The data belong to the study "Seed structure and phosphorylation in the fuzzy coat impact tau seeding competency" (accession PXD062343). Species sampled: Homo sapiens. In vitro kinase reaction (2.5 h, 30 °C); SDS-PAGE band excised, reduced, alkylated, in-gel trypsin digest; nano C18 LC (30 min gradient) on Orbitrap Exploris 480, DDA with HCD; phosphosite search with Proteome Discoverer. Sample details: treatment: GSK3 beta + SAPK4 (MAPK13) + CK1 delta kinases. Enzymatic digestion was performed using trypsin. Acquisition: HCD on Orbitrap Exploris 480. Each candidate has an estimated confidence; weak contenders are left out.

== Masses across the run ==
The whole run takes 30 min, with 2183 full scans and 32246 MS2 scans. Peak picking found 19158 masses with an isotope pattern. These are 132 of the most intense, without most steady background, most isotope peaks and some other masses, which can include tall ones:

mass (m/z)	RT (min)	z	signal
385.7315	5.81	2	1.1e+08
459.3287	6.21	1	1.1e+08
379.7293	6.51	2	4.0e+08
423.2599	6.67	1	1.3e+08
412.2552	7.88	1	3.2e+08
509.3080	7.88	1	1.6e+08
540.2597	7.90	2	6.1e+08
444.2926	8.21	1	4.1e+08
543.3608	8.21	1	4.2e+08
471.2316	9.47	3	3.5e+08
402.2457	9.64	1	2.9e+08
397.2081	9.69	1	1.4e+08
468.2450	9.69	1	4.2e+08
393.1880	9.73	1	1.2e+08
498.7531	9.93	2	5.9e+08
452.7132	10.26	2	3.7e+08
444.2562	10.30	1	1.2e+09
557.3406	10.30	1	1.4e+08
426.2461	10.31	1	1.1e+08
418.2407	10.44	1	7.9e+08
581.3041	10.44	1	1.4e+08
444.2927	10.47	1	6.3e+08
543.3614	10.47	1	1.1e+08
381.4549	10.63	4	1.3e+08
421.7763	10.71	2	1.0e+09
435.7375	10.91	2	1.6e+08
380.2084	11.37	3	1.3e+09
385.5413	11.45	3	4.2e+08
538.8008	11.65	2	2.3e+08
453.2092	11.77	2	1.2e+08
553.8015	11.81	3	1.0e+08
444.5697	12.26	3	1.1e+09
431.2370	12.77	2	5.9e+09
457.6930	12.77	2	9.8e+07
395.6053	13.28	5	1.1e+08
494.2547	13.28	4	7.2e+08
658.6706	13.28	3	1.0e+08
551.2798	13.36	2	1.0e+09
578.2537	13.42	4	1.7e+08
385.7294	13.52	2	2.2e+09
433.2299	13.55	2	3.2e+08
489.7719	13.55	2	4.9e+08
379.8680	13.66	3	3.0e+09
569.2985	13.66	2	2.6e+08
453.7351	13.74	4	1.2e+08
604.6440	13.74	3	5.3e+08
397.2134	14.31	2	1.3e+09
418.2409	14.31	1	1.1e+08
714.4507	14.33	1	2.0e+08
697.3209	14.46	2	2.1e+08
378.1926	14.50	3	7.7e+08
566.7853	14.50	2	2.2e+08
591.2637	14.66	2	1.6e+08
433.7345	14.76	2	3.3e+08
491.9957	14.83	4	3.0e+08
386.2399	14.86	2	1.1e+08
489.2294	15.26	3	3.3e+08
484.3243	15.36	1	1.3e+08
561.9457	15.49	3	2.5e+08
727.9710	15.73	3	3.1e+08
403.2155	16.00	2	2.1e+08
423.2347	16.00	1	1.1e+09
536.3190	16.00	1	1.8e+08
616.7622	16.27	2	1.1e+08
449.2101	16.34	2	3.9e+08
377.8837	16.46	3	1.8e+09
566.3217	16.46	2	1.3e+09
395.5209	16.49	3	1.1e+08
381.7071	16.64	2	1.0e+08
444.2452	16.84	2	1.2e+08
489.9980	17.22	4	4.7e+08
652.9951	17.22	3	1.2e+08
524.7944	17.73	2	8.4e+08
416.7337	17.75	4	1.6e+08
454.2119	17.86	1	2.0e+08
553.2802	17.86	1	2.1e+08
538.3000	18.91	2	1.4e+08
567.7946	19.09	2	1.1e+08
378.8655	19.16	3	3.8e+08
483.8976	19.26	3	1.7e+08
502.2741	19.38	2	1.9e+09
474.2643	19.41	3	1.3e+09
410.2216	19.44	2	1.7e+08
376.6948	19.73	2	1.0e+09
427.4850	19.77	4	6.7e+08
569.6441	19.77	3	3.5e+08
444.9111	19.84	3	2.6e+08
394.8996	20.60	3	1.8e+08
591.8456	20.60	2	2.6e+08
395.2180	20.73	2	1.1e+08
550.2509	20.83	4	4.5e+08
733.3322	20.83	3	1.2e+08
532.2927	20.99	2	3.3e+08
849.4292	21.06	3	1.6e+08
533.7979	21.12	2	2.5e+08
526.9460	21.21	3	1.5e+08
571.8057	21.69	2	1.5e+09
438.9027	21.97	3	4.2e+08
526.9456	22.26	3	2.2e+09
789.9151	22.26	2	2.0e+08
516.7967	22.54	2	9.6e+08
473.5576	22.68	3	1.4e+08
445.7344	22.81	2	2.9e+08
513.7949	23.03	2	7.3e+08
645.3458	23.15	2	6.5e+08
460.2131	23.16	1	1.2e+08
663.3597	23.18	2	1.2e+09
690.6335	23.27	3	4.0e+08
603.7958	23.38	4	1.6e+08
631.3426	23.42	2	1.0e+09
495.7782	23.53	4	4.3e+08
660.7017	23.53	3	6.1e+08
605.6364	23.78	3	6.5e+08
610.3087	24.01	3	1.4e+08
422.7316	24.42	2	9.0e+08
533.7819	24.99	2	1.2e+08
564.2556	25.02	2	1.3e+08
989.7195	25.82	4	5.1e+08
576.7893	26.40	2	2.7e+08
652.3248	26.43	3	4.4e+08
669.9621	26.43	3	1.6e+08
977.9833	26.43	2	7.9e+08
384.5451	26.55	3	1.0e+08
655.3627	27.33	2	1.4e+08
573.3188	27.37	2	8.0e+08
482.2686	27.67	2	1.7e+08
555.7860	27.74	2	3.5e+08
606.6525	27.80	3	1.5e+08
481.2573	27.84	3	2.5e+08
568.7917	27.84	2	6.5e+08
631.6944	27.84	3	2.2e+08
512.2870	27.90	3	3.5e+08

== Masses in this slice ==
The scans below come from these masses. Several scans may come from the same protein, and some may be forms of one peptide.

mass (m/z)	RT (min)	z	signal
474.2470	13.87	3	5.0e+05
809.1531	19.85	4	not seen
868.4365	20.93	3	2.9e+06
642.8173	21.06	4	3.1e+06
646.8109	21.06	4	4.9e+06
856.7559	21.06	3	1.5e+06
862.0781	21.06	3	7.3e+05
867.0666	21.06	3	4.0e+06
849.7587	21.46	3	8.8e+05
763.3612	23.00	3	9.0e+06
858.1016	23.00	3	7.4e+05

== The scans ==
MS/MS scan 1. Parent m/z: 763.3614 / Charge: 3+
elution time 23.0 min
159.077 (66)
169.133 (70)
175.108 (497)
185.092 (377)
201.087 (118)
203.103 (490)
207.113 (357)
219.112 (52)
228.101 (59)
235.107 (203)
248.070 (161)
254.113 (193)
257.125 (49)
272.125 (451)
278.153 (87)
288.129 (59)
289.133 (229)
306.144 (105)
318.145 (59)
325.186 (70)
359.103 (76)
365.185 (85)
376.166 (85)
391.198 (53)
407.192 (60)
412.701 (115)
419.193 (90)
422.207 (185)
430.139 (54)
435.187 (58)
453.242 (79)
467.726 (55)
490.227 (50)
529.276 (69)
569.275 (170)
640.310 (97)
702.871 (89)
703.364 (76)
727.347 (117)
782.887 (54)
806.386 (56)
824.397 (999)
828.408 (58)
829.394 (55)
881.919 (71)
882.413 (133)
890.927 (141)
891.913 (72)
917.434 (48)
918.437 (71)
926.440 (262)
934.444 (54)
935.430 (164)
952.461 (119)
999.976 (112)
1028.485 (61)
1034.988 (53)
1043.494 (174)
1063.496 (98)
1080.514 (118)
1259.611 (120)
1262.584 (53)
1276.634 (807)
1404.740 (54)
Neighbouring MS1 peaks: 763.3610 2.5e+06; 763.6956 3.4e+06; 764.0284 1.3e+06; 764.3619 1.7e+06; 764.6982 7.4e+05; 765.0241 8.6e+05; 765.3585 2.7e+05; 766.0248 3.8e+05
Sequence: TTSFAESC[+57.0215]KPVQQPSAFGSMK, 99%
Protein: Glycogen synthase kinase-3 beta (GSK3B, P49841)
Ion assignments: 824.397 y8 | 1276.634 y12 | 175.108 a2 | 203.103 b2 | 272.125 b3-H2O | 185.092 b2-H2O | 207.113 internal SF-CO | 926.440 y17++ | 289.133 internal C[+57.0215]K | 235.107 internal SF | 422.207 y4 | 1043.494 y19++ | 569.275 y5 | 935.430 y9-NH3 | 248.070 internal SC[+57.0215] | 890.927 y16++ | 882.413 y16-NH3++ | 1259.611 y12-NH3 | 952.461 y9 | 1080.514 y10 | 201.087 internal AE | 727.347 y7 | 412.701 y8++ | 999.976 y18++ | 306.144 internal SFA | 1063.496 y10-NH3 | 640.310 y6 | 419.193 b4-H2O | 702.871 y13++ | 278.153 y2 | 376.166 internal SC[+57.0215]K | 365.185 y3 | 881.919 y16-H2O++ | 325.186 internal PVQ | 159.077 internal SA | 407.192 internal TSFA | 435.187 internal SFAE | 806.386 y8-H2O | 467.726 y9-H2O++ | 934.444 y9-H2O | 782.887 y14++ | 1404.740 y13 | 219.112 internal FA | 490.227 b5-H2O | 257.125 internal QQ | 917.434 y17-H2O++

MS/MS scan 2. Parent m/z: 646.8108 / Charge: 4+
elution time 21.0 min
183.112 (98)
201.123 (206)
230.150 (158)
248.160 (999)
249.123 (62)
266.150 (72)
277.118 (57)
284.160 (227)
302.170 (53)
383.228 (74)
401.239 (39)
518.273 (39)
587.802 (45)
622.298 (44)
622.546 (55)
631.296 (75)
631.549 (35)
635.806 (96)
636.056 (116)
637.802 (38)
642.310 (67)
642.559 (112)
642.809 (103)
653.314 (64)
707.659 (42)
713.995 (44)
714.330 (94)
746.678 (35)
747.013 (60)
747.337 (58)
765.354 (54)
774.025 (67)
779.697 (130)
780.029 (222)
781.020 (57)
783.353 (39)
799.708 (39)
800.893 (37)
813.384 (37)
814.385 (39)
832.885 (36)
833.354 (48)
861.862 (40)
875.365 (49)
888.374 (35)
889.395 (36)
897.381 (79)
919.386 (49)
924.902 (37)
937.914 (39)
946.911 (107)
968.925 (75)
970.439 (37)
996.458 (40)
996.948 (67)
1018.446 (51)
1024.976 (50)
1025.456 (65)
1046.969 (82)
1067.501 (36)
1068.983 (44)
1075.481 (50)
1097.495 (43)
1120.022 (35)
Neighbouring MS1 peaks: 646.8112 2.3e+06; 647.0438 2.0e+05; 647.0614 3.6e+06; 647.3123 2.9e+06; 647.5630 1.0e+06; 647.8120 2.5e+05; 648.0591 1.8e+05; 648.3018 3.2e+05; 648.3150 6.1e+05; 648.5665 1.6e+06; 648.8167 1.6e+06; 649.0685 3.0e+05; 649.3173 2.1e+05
Sequence: VTTVVATPGQGPDRPQEVSYTDTK with a calcium ion in place of two protons (+37.947 Da) (unlocalised), 40%; alternatively something else, 60%
Protein: Glycogen synthase kinase-3 beta (GSK3B, P49841), if the peptide is right
Ion assignments: 248.160 y2 | 284.160 b3-H2O | 201.123 b2 | 230.150 y2-H2O | 642.559 precursor-NH3++++ | 642.809 precursor-NH3++++ 13C | 183.112 b2-H2O | 714.330 y6 | 383.228 b4-H2O | 642.310 precursor-H2O++++ | 302.170 b3 | 401.239 b4

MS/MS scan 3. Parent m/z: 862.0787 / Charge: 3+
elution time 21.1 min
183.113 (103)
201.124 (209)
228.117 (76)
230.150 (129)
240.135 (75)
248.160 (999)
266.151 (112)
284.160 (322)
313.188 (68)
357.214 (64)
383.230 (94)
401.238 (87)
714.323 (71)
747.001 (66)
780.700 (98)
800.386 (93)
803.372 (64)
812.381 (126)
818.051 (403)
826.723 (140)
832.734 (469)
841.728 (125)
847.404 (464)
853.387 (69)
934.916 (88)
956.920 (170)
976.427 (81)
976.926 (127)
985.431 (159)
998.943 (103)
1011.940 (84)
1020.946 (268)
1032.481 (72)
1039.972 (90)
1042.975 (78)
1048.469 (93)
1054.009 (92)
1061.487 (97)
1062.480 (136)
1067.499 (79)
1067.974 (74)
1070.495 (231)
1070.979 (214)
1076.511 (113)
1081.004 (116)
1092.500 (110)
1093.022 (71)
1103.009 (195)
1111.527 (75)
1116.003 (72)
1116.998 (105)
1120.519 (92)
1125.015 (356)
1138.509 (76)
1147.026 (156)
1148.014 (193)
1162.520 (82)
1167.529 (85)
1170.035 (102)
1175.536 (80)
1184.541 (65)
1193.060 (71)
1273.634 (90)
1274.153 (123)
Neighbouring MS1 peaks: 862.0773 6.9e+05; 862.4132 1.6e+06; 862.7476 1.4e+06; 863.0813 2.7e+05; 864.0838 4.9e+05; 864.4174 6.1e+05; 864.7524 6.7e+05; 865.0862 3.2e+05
Sequence: VTTVVATPGQGPDRPQEVSYTDTK and a calcium ion in place of two protons (+37.947 Da), position not fixed by the fragments, 40%; alternatively something else, 60%
Protein: Glycogen synthase kinase-3 beta (GSK3B, P49841), if the peptide is right
Ion assignments: 248.160 y2 | 284.160 b3-H2O | 1070.495 y9 | 201.124 b2 | 1103.009 b21-NH3++ | 956.920 y17++ | 230.150 y2-H2O | 1092.500 y20++ | 183.113 b2-H2O | 998.943 y18-NH3++ | 383.230 b4-H2O | 401.238 b4 | 1042.975 y19++ | 1111.527 b21++ | 714.323 y6

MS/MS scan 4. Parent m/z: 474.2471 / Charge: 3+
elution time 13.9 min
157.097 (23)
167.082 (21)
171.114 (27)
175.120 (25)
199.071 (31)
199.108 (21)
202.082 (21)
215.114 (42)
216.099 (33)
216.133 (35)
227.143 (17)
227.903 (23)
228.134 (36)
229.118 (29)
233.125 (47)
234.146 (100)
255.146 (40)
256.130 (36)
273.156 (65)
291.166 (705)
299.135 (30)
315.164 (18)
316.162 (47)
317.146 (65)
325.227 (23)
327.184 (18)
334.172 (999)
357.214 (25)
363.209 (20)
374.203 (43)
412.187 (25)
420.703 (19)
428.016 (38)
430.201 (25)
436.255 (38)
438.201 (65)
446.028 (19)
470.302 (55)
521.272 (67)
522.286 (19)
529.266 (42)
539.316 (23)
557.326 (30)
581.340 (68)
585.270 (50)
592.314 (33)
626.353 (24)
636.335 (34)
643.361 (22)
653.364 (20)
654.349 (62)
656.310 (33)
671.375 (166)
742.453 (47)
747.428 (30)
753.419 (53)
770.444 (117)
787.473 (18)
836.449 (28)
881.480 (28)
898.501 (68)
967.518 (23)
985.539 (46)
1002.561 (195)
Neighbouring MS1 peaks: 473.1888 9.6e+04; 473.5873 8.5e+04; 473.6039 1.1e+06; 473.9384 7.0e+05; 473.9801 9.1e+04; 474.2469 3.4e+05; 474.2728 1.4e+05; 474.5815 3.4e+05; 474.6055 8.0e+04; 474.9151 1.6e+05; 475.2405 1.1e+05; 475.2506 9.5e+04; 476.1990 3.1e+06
Sequence: KPVQQPSAFGSM[+15.9949]K, 60%; alternatively something else, 40%
Protein: Glycogen synthase kinase-3 beta (GSK3B, P49841), if the peptide is right
Ion assignments: 581.340 b5 | 521.272 y5-CH4SO | 438.201 y4 | 585.270 y5 | 374.203 y4-CH4SO | 436.255 b4-NH3 | 656.310 y6 | 747.428 b7-H2O | 836.449 b8 | 412.187 y8-NH3++ | 325.227 b3 | 420.703 y8++ | 227.143 b4++

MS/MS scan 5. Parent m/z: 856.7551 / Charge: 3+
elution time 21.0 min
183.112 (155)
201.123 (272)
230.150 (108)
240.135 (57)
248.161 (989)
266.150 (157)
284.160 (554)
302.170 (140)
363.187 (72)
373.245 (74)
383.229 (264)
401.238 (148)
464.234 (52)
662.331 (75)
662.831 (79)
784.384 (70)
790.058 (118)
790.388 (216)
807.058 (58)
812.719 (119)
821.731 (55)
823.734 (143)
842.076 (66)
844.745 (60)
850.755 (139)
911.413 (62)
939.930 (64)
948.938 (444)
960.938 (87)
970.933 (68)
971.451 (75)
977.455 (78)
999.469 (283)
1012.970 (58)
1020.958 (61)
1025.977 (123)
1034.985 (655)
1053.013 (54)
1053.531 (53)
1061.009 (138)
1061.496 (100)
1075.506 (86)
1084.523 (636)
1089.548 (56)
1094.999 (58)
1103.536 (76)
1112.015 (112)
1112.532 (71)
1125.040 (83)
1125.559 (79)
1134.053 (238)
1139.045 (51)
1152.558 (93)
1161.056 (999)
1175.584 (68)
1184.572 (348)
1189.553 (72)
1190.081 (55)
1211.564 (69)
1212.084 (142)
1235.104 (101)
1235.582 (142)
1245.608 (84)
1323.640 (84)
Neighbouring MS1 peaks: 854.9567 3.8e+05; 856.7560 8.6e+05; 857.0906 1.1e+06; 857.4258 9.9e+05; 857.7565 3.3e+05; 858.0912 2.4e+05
Sequence: VTTVVATPGQGPDRPQEVSYTDTK + a sodium ion in place of a proton (+21.982 Da) (site open), 90%
Protein: Glycogen synthase kinase-3 beta (GSK3B, P49841)
Ion assignments: 1161.056 b22++ | 248.161 y2 | 1034.985 y19++ | 1084.523 y20++ | 284.160 b3-H2O | 948.938 y17++ | 1184.572 y22++ | 999.469 y18++ | 201.123 b2 | 383.229 b4-H2O | 1134.053 y21++ | 183.112 b2-H2O | 401.238 b4 | 823.734 y23+++ | 302.170 b3 | 850.755 precursor-H2O+++ | 1025.977 y19-H2O++ | 230.150 y2-H2O | 1235.104 y23++ | 1152.558 b22-NH3++ | 1075.506 y20-H2O++ | 1245.608 b13 | 1323.640 y11 | 1125.040 y21-H2O++ | 662.831 y11++ 13C | 1103.536 b21++ | 662.331 y11++ | 373.245 a4 | 363.187 y3 | 1211.564 b23++ | 1175.584 y22-H2O++ | 939.930 y17-H2O++ | 1053.013 b20++ | 464.234 y4

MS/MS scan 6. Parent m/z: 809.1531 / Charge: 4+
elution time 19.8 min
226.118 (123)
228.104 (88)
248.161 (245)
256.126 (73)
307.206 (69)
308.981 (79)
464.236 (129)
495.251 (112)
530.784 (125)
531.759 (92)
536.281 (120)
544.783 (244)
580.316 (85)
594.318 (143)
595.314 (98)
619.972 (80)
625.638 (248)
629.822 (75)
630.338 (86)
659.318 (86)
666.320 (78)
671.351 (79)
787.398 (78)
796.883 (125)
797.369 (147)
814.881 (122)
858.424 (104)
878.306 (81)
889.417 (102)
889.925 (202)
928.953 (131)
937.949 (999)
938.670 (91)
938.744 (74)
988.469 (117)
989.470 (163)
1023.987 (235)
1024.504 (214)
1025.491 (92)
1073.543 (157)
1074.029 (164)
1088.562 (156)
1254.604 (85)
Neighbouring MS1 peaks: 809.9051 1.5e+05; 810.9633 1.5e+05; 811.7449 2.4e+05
Sequence: DKD[+57.0215]GSKVTTVVATPGQGPDRPQEVSYTDTK, 10%; alternatively D[+57.0215]KDGSKVTTVVATPGQGPDRPQEVSYTDTK, 10%; alternatively DKDGSK[+57.0215]VTTVVATPGQGPDRPQEVSYTDTK, 5%; alternatively DK[+57.0215]DGSKVTTVVATPGQGPDRPQEVSYTDTK, 5%; alternatively something else, 70%
These differ only in where the modification sits.
Protein: Glycogen synthase kinase-3 beta (GSK3B, P49841), if the peptide is right
Ion assignments (best match): 937.949 y17++ | 625.638 y17+++ | 248.161 y2 | 544.783 b10++ | 1023.987 y19++ | 889.925 y16++ 13C | 1074.029 b21-NH3++ | 1088.562 b10 | 594.318 b11++ | 928.953 y17-H2O++ | 464.236 y4 | 796.883 y14++ | 226.118 b2-H2O | 988.469 y18++ | 495.251 b9++ | 889.417 y16++ | 659.318 y18+++ | 671.351 b13-H2O++ | 787.398 b7

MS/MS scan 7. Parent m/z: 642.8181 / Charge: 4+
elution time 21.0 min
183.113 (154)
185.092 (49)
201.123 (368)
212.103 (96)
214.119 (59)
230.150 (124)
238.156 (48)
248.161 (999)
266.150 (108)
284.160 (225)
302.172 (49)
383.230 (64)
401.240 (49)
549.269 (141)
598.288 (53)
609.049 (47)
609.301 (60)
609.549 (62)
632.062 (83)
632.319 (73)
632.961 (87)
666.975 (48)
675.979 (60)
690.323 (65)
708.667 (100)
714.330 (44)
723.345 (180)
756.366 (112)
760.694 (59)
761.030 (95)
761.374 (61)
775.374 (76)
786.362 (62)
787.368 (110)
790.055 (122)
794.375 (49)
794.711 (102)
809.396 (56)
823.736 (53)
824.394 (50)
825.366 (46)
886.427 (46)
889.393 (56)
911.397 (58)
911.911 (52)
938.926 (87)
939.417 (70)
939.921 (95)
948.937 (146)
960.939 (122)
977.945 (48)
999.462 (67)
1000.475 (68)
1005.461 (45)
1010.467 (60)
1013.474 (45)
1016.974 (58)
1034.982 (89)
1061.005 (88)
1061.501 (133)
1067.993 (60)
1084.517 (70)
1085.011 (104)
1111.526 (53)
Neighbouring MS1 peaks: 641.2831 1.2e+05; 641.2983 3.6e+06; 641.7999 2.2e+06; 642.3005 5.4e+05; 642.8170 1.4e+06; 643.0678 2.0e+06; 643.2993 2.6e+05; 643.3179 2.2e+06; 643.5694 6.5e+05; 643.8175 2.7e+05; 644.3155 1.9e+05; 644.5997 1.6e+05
Sequence: VTTVVATPGQGPDRPQEVSYTDTK and a sodium ion in place of a proton (+21.982 Da), position not fixed by the fragments, 40%; alternatively something else, 60%
Protein: Glycogen synthase kinase-3 beta (GSK3B, P49841), if the peptide is right
Ion assignments: 248.161 y2 | 201.123 b2 | 284.160 b3-H2O | 723.345 y20+++ | 183.113 b2-H2O | 948.937 y17++ | 230.150 y2-H2O | 790.055 y22+++ | 756.366 y21+++ | 1085.011 y20++ 13C | 1034.982 y19++ | 632.961 y17+++ | 1084.517 y20++ | 999.462 y18++ | 690.323 y19+++ | 383.230 b4-H2O | 823.736 y23+++ | 401.240 b4 | 302.172 b3 | 714.330 y6

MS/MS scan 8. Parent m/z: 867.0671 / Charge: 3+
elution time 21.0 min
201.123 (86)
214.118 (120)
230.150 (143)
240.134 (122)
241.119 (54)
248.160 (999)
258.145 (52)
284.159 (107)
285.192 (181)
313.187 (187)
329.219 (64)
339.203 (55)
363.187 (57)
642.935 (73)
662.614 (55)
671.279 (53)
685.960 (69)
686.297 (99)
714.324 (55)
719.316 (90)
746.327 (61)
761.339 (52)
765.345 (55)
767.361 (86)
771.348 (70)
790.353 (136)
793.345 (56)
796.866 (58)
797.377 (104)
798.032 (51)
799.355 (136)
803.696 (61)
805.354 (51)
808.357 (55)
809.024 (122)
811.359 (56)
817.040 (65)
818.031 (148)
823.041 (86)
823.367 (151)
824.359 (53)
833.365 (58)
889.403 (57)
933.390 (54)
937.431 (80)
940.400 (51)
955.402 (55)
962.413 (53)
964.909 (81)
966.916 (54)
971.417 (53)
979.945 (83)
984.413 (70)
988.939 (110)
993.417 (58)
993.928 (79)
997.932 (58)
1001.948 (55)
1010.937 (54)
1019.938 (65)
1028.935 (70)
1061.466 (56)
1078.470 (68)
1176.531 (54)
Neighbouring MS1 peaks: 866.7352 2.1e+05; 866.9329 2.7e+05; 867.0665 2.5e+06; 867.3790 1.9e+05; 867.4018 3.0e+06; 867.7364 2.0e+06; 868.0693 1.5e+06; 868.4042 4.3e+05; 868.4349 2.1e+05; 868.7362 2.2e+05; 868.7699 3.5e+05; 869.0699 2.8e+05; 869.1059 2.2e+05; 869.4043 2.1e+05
Sequence: VTTVVATPGQGPDRPQEVSYTDTK with an iron(III) ion in place of three protons (+52.911 Da) (unlocalised), 40%; alternatively something else, 60%
Protein: Glycogen synthase kinase-3 beta (GSK3B, P49841), if the peptide is right
Ion assignments: 248.160 y2 | 230.150 y2-H2O | 284.159 b3-H2O | 201.123 b2 | 363.187 y3 | 955.402 y17-H2O++ | 714.324 y6 | 765.345 b15++ | 1176.531 b22++

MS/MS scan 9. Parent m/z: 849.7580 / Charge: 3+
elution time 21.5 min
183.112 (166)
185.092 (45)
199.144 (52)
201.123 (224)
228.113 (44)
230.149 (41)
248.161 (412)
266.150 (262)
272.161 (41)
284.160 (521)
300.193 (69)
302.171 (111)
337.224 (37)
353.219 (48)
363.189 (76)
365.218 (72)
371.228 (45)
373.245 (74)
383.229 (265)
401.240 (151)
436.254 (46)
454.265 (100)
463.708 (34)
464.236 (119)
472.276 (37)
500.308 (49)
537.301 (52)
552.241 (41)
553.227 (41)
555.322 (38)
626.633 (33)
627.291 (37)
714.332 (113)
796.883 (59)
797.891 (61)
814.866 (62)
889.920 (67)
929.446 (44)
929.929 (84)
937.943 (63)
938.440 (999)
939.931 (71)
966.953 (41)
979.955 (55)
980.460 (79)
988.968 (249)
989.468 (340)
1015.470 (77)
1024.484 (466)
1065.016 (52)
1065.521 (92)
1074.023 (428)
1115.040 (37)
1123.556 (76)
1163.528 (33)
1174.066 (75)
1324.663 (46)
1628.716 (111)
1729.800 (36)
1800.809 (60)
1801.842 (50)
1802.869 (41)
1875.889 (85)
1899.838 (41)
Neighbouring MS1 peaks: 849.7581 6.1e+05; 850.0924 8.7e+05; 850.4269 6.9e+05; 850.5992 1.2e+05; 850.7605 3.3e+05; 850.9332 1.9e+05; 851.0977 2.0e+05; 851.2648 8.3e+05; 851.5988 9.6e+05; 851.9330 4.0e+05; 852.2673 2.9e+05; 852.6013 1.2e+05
Relative to scan 5, the neutral mass is about 20.99 Da lighter. Shared peaks include that scan's b2, b3, b4, y2, y3 and y4. Moved by the same mass, divided by the ion's charge: scan 5's y17++ to 938.440, y18++ to 988.968, y19++ to 1024.484, y20++ to 1074.023, y21++ to 1123.556.
Sequence: VTTVVATPGQ[+0.9840]GPDRPQEVSYTDTK, 90%
Protein: Glycogen synthase kinase-3 beta (GSK3B, P49841)
Ion assignments: 938.440 y17++ | 284.160 b3-H2O | 1024.484 y19++ | 1074.023 y20++ | 248.161 y2 | 989.468 y18++ 13C | 383.229 b4-H2O | 988.968 y18++ | 201.123 b2 | 183.112 b2-H2O | 401.240 b4 | 464.236 y4 | 714.332 y6 | 302.171 b3 | 1065.521 y20-H2O++ 13C | 1875.889 y17 | 929.929 y17-NH3++ | 980.460 y18-NH3++ | 1015.470 y19-H2O++ | 1123.556 y21++ | 363.189 y3 | 1174.066 y22++ | 373.245 a4 | 300.193 internal TVV | 889.920 y16++ | 796.883 y14++ | 979.955 y18-H2O++ | 1065.016 y20-H2O++ | 199.144 internal VV | 500.308 b5 | 371.228 internal TVVA | 929.446 y17-H2O++ | 230.149 y2-H2O | 272.161 internal VAT | 553.227 internal PGQ[+0.9840]GPD | 1115.040 y21-NH3++

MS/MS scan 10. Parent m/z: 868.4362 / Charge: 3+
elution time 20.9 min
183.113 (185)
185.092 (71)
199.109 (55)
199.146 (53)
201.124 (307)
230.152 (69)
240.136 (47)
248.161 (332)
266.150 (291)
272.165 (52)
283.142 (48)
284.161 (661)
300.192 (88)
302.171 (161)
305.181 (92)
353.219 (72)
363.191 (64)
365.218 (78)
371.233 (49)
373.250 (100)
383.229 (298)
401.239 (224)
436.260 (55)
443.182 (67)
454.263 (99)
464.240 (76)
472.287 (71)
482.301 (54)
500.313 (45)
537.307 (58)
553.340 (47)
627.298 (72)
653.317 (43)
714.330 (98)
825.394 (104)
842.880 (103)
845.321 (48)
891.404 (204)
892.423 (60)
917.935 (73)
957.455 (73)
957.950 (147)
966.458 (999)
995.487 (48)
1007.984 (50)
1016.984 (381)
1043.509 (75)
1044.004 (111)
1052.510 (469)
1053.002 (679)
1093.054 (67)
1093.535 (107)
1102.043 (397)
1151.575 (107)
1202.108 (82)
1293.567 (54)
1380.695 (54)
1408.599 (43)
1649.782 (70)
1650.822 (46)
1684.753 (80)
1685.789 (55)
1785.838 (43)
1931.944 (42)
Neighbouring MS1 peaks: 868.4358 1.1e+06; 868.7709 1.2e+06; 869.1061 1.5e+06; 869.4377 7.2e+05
Sequence: VTTVVATPGQGPDRPQE[+57.0215]VSYTDTK, 40%; alternatively VTTVVATPGQGPD[+57.0215]RPQEVSYTDTK, 30%; alternatively something else, 30%
These differ only in where the modification sits.
Protein: Glycogen synthase kinase-3 beta (GSK3B, P49841), if the peptide is right
Ion assignments (best match): 966.458 y17++ | 1053.002 y19++ 13C | 284.161 b3-H2O | 1052.510 y19++ | 1102.043 y20++ | 1016.984 y18++ | 248.161 y2 | 201.124 b2 | 383.229 b4-H2O | 401.239 b4 | 183.113 b2-H2O | 302.171 b3 | 957.950 y17-NH3++ | 1044.004 y19-NH3++ | 1151.575 y21++ | 1093.535 y20-NH3++ | 825.394 y14++ | 714.330 y6 | 300.192 internal TVV | 1202.108 y22++ | 464.240 y4 | 1043.509 y19-H2O++ | 957.455 y17-H2O++ | 917.935 y16++ | 627.298 y5 | 1649.782 y14 | 230.152 y2-H2O | 363.191 y3 | 199.109 internal TP | 482.301 b5-H2O | 1380.695 y11 | 199.146 internal VV | 1007.984 y18-H2O++ | 371.233 internal TVVA | 283.142 internal PGQ | 553.340 b6-H2O | 500.313 b5 | 1931.944 y17

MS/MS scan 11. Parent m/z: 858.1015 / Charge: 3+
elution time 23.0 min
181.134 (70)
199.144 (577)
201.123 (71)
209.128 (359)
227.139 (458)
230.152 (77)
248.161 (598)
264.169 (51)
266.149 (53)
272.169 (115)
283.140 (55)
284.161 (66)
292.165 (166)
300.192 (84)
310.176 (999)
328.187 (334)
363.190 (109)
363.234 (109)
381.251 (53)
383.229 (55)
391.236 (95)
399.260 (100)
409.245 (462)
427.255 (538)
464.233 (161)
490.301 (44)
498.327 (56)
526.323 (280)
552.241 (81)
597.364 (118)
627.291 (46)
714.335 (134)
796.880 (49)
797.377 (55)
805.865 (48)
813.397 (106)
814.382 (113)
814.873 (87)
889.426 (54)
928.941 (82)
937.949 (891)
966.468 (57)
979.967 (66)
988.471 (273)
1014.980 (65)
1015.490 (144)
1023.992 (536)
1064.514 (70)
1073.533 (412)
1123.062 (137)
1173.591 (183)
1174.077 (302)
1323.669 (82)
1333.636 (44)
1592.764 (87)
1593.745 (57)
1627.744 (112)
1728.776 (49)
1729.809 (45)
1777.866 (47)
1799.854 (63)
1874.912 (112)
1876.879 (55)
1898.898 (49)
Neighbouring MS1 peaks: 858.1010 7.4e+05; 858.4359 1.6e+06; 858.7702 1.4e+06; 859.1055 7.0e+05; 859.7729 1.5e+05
Against scan 5, the neutral mass is about 4.04 Da heavier. Shared peaks include scan 5's y2, y3, y4 and y11.
Sequence: [+26.0157]-VTTVVATPGQGPDRPQEVSYTDTK, 90%
Protein: Glycogen synthase kinase-3 beta (GSK3B, P49841)
Ion assignments: 310.176 b3-H2O | 937.949 y17++ | 248.161 y2 | 199.144 a2 | 427.255 b4 | 1023.992 y19++ | 409.245 b4-H2O | 227.139 b2 | 1073.533 y20++ | 209.128 b2-H2O | 328.187 b3 | 526.323 b5 | 988.471 y18++ | 1173.591 y22++ | 464.233 y4 | 1015.490 y19-NH3++ | 1123.062 y21++ | 714.335 y6 | 597.364 b6 | 1874.912 y17 | 363.190 y3 | 813.397 y7 | 399.260 a4 | 1592.764 y14 | 300.192 a3 | 1323.669 y11 | 928.941 y17-H2O++ | 552.241 internal PGQGPD | 230.152 y2-H2O | 201.123 internal TV | 1064.514 y20-H2O++ | 979.967 y18-NH3++ | 1014.980 y19-H2O++ | 498.327 a5 | 797.377 y14++ 13C | 283.140 internal PGQ | 889.426 y16++ | 796.880 y14++ | 1777.866 y16 | 627.291 y5

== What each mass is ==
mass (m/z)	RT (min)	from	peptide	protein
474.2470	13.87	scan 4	KPVQQPSAFGSM[+15.9949]K (uncertain)	GSK3B, if the peptide is right
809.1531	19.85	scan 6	DKD[+57.0215]GSKVTTVVATPGQGPDRPQEVSYTDTK (only a guess)	GSK3B, if the peptide is right
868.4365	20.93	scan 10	VTTVVATPGQGPDRPQE[+57.0215]VSYTDTK (only a guess)	GSK3B, if the peptide is right
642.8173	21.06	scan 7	VTTVVATPGQGPDRPQEVSYTDTK and a sodium ion in place of a proton (+21.982 Da), position not fixed by the fragments (only a guess)	GSK3B, if the peptide is right
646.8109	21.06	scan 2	VTTVVATPGQGPDRPQEVSYTDTK with a calcium ion in place of two protons (+37.947 Da); the site is not settled (only a guess)	GSK3B, if the peptide is right
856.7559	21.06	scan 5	VTTVVATPGQGPDRPQEVSYTDTK, carrying a sodium ion in place of a proton (+21.982 Da) at an undetermined site	GSK3B
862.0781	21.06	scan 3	VTTVVATPGQGPDRPQEVSYTDTK, carrying a calcium ion in place of two protons (+37.947 Da) at an undetermined site (only a guess)	GSK3B, if the peptide is right
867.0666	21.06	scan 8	VTTVVATPGQGPDRPQEVSYTDTK plus an iron(III) ion in place of three protons (+52.911 Da), site not determined (only a guess)	GSK3B, if the peptide is right
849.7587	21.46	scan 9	VTTVVATPGQ[+0.9840]GPDRPQEVSYTDTK	GSK3B
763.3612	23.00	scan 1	TTSFAESC[+57.0215]KPVQQPSAFGSMK	GSK3B
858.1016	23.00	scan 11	[+26.0157]-VTTVVATPGQGPDRPQEVSYTDTK	GSK3B

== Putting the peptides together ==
- Scans 1, 5, 9 and 11: 2 peptides of Glycogen synthase kinase-3 beta (GSK3B, P49841). These scans cover residues 7-27 and 37-60 of its 420 residues. Scans 2, 3, 4, 6, 7, 8 and 10 may belong here too.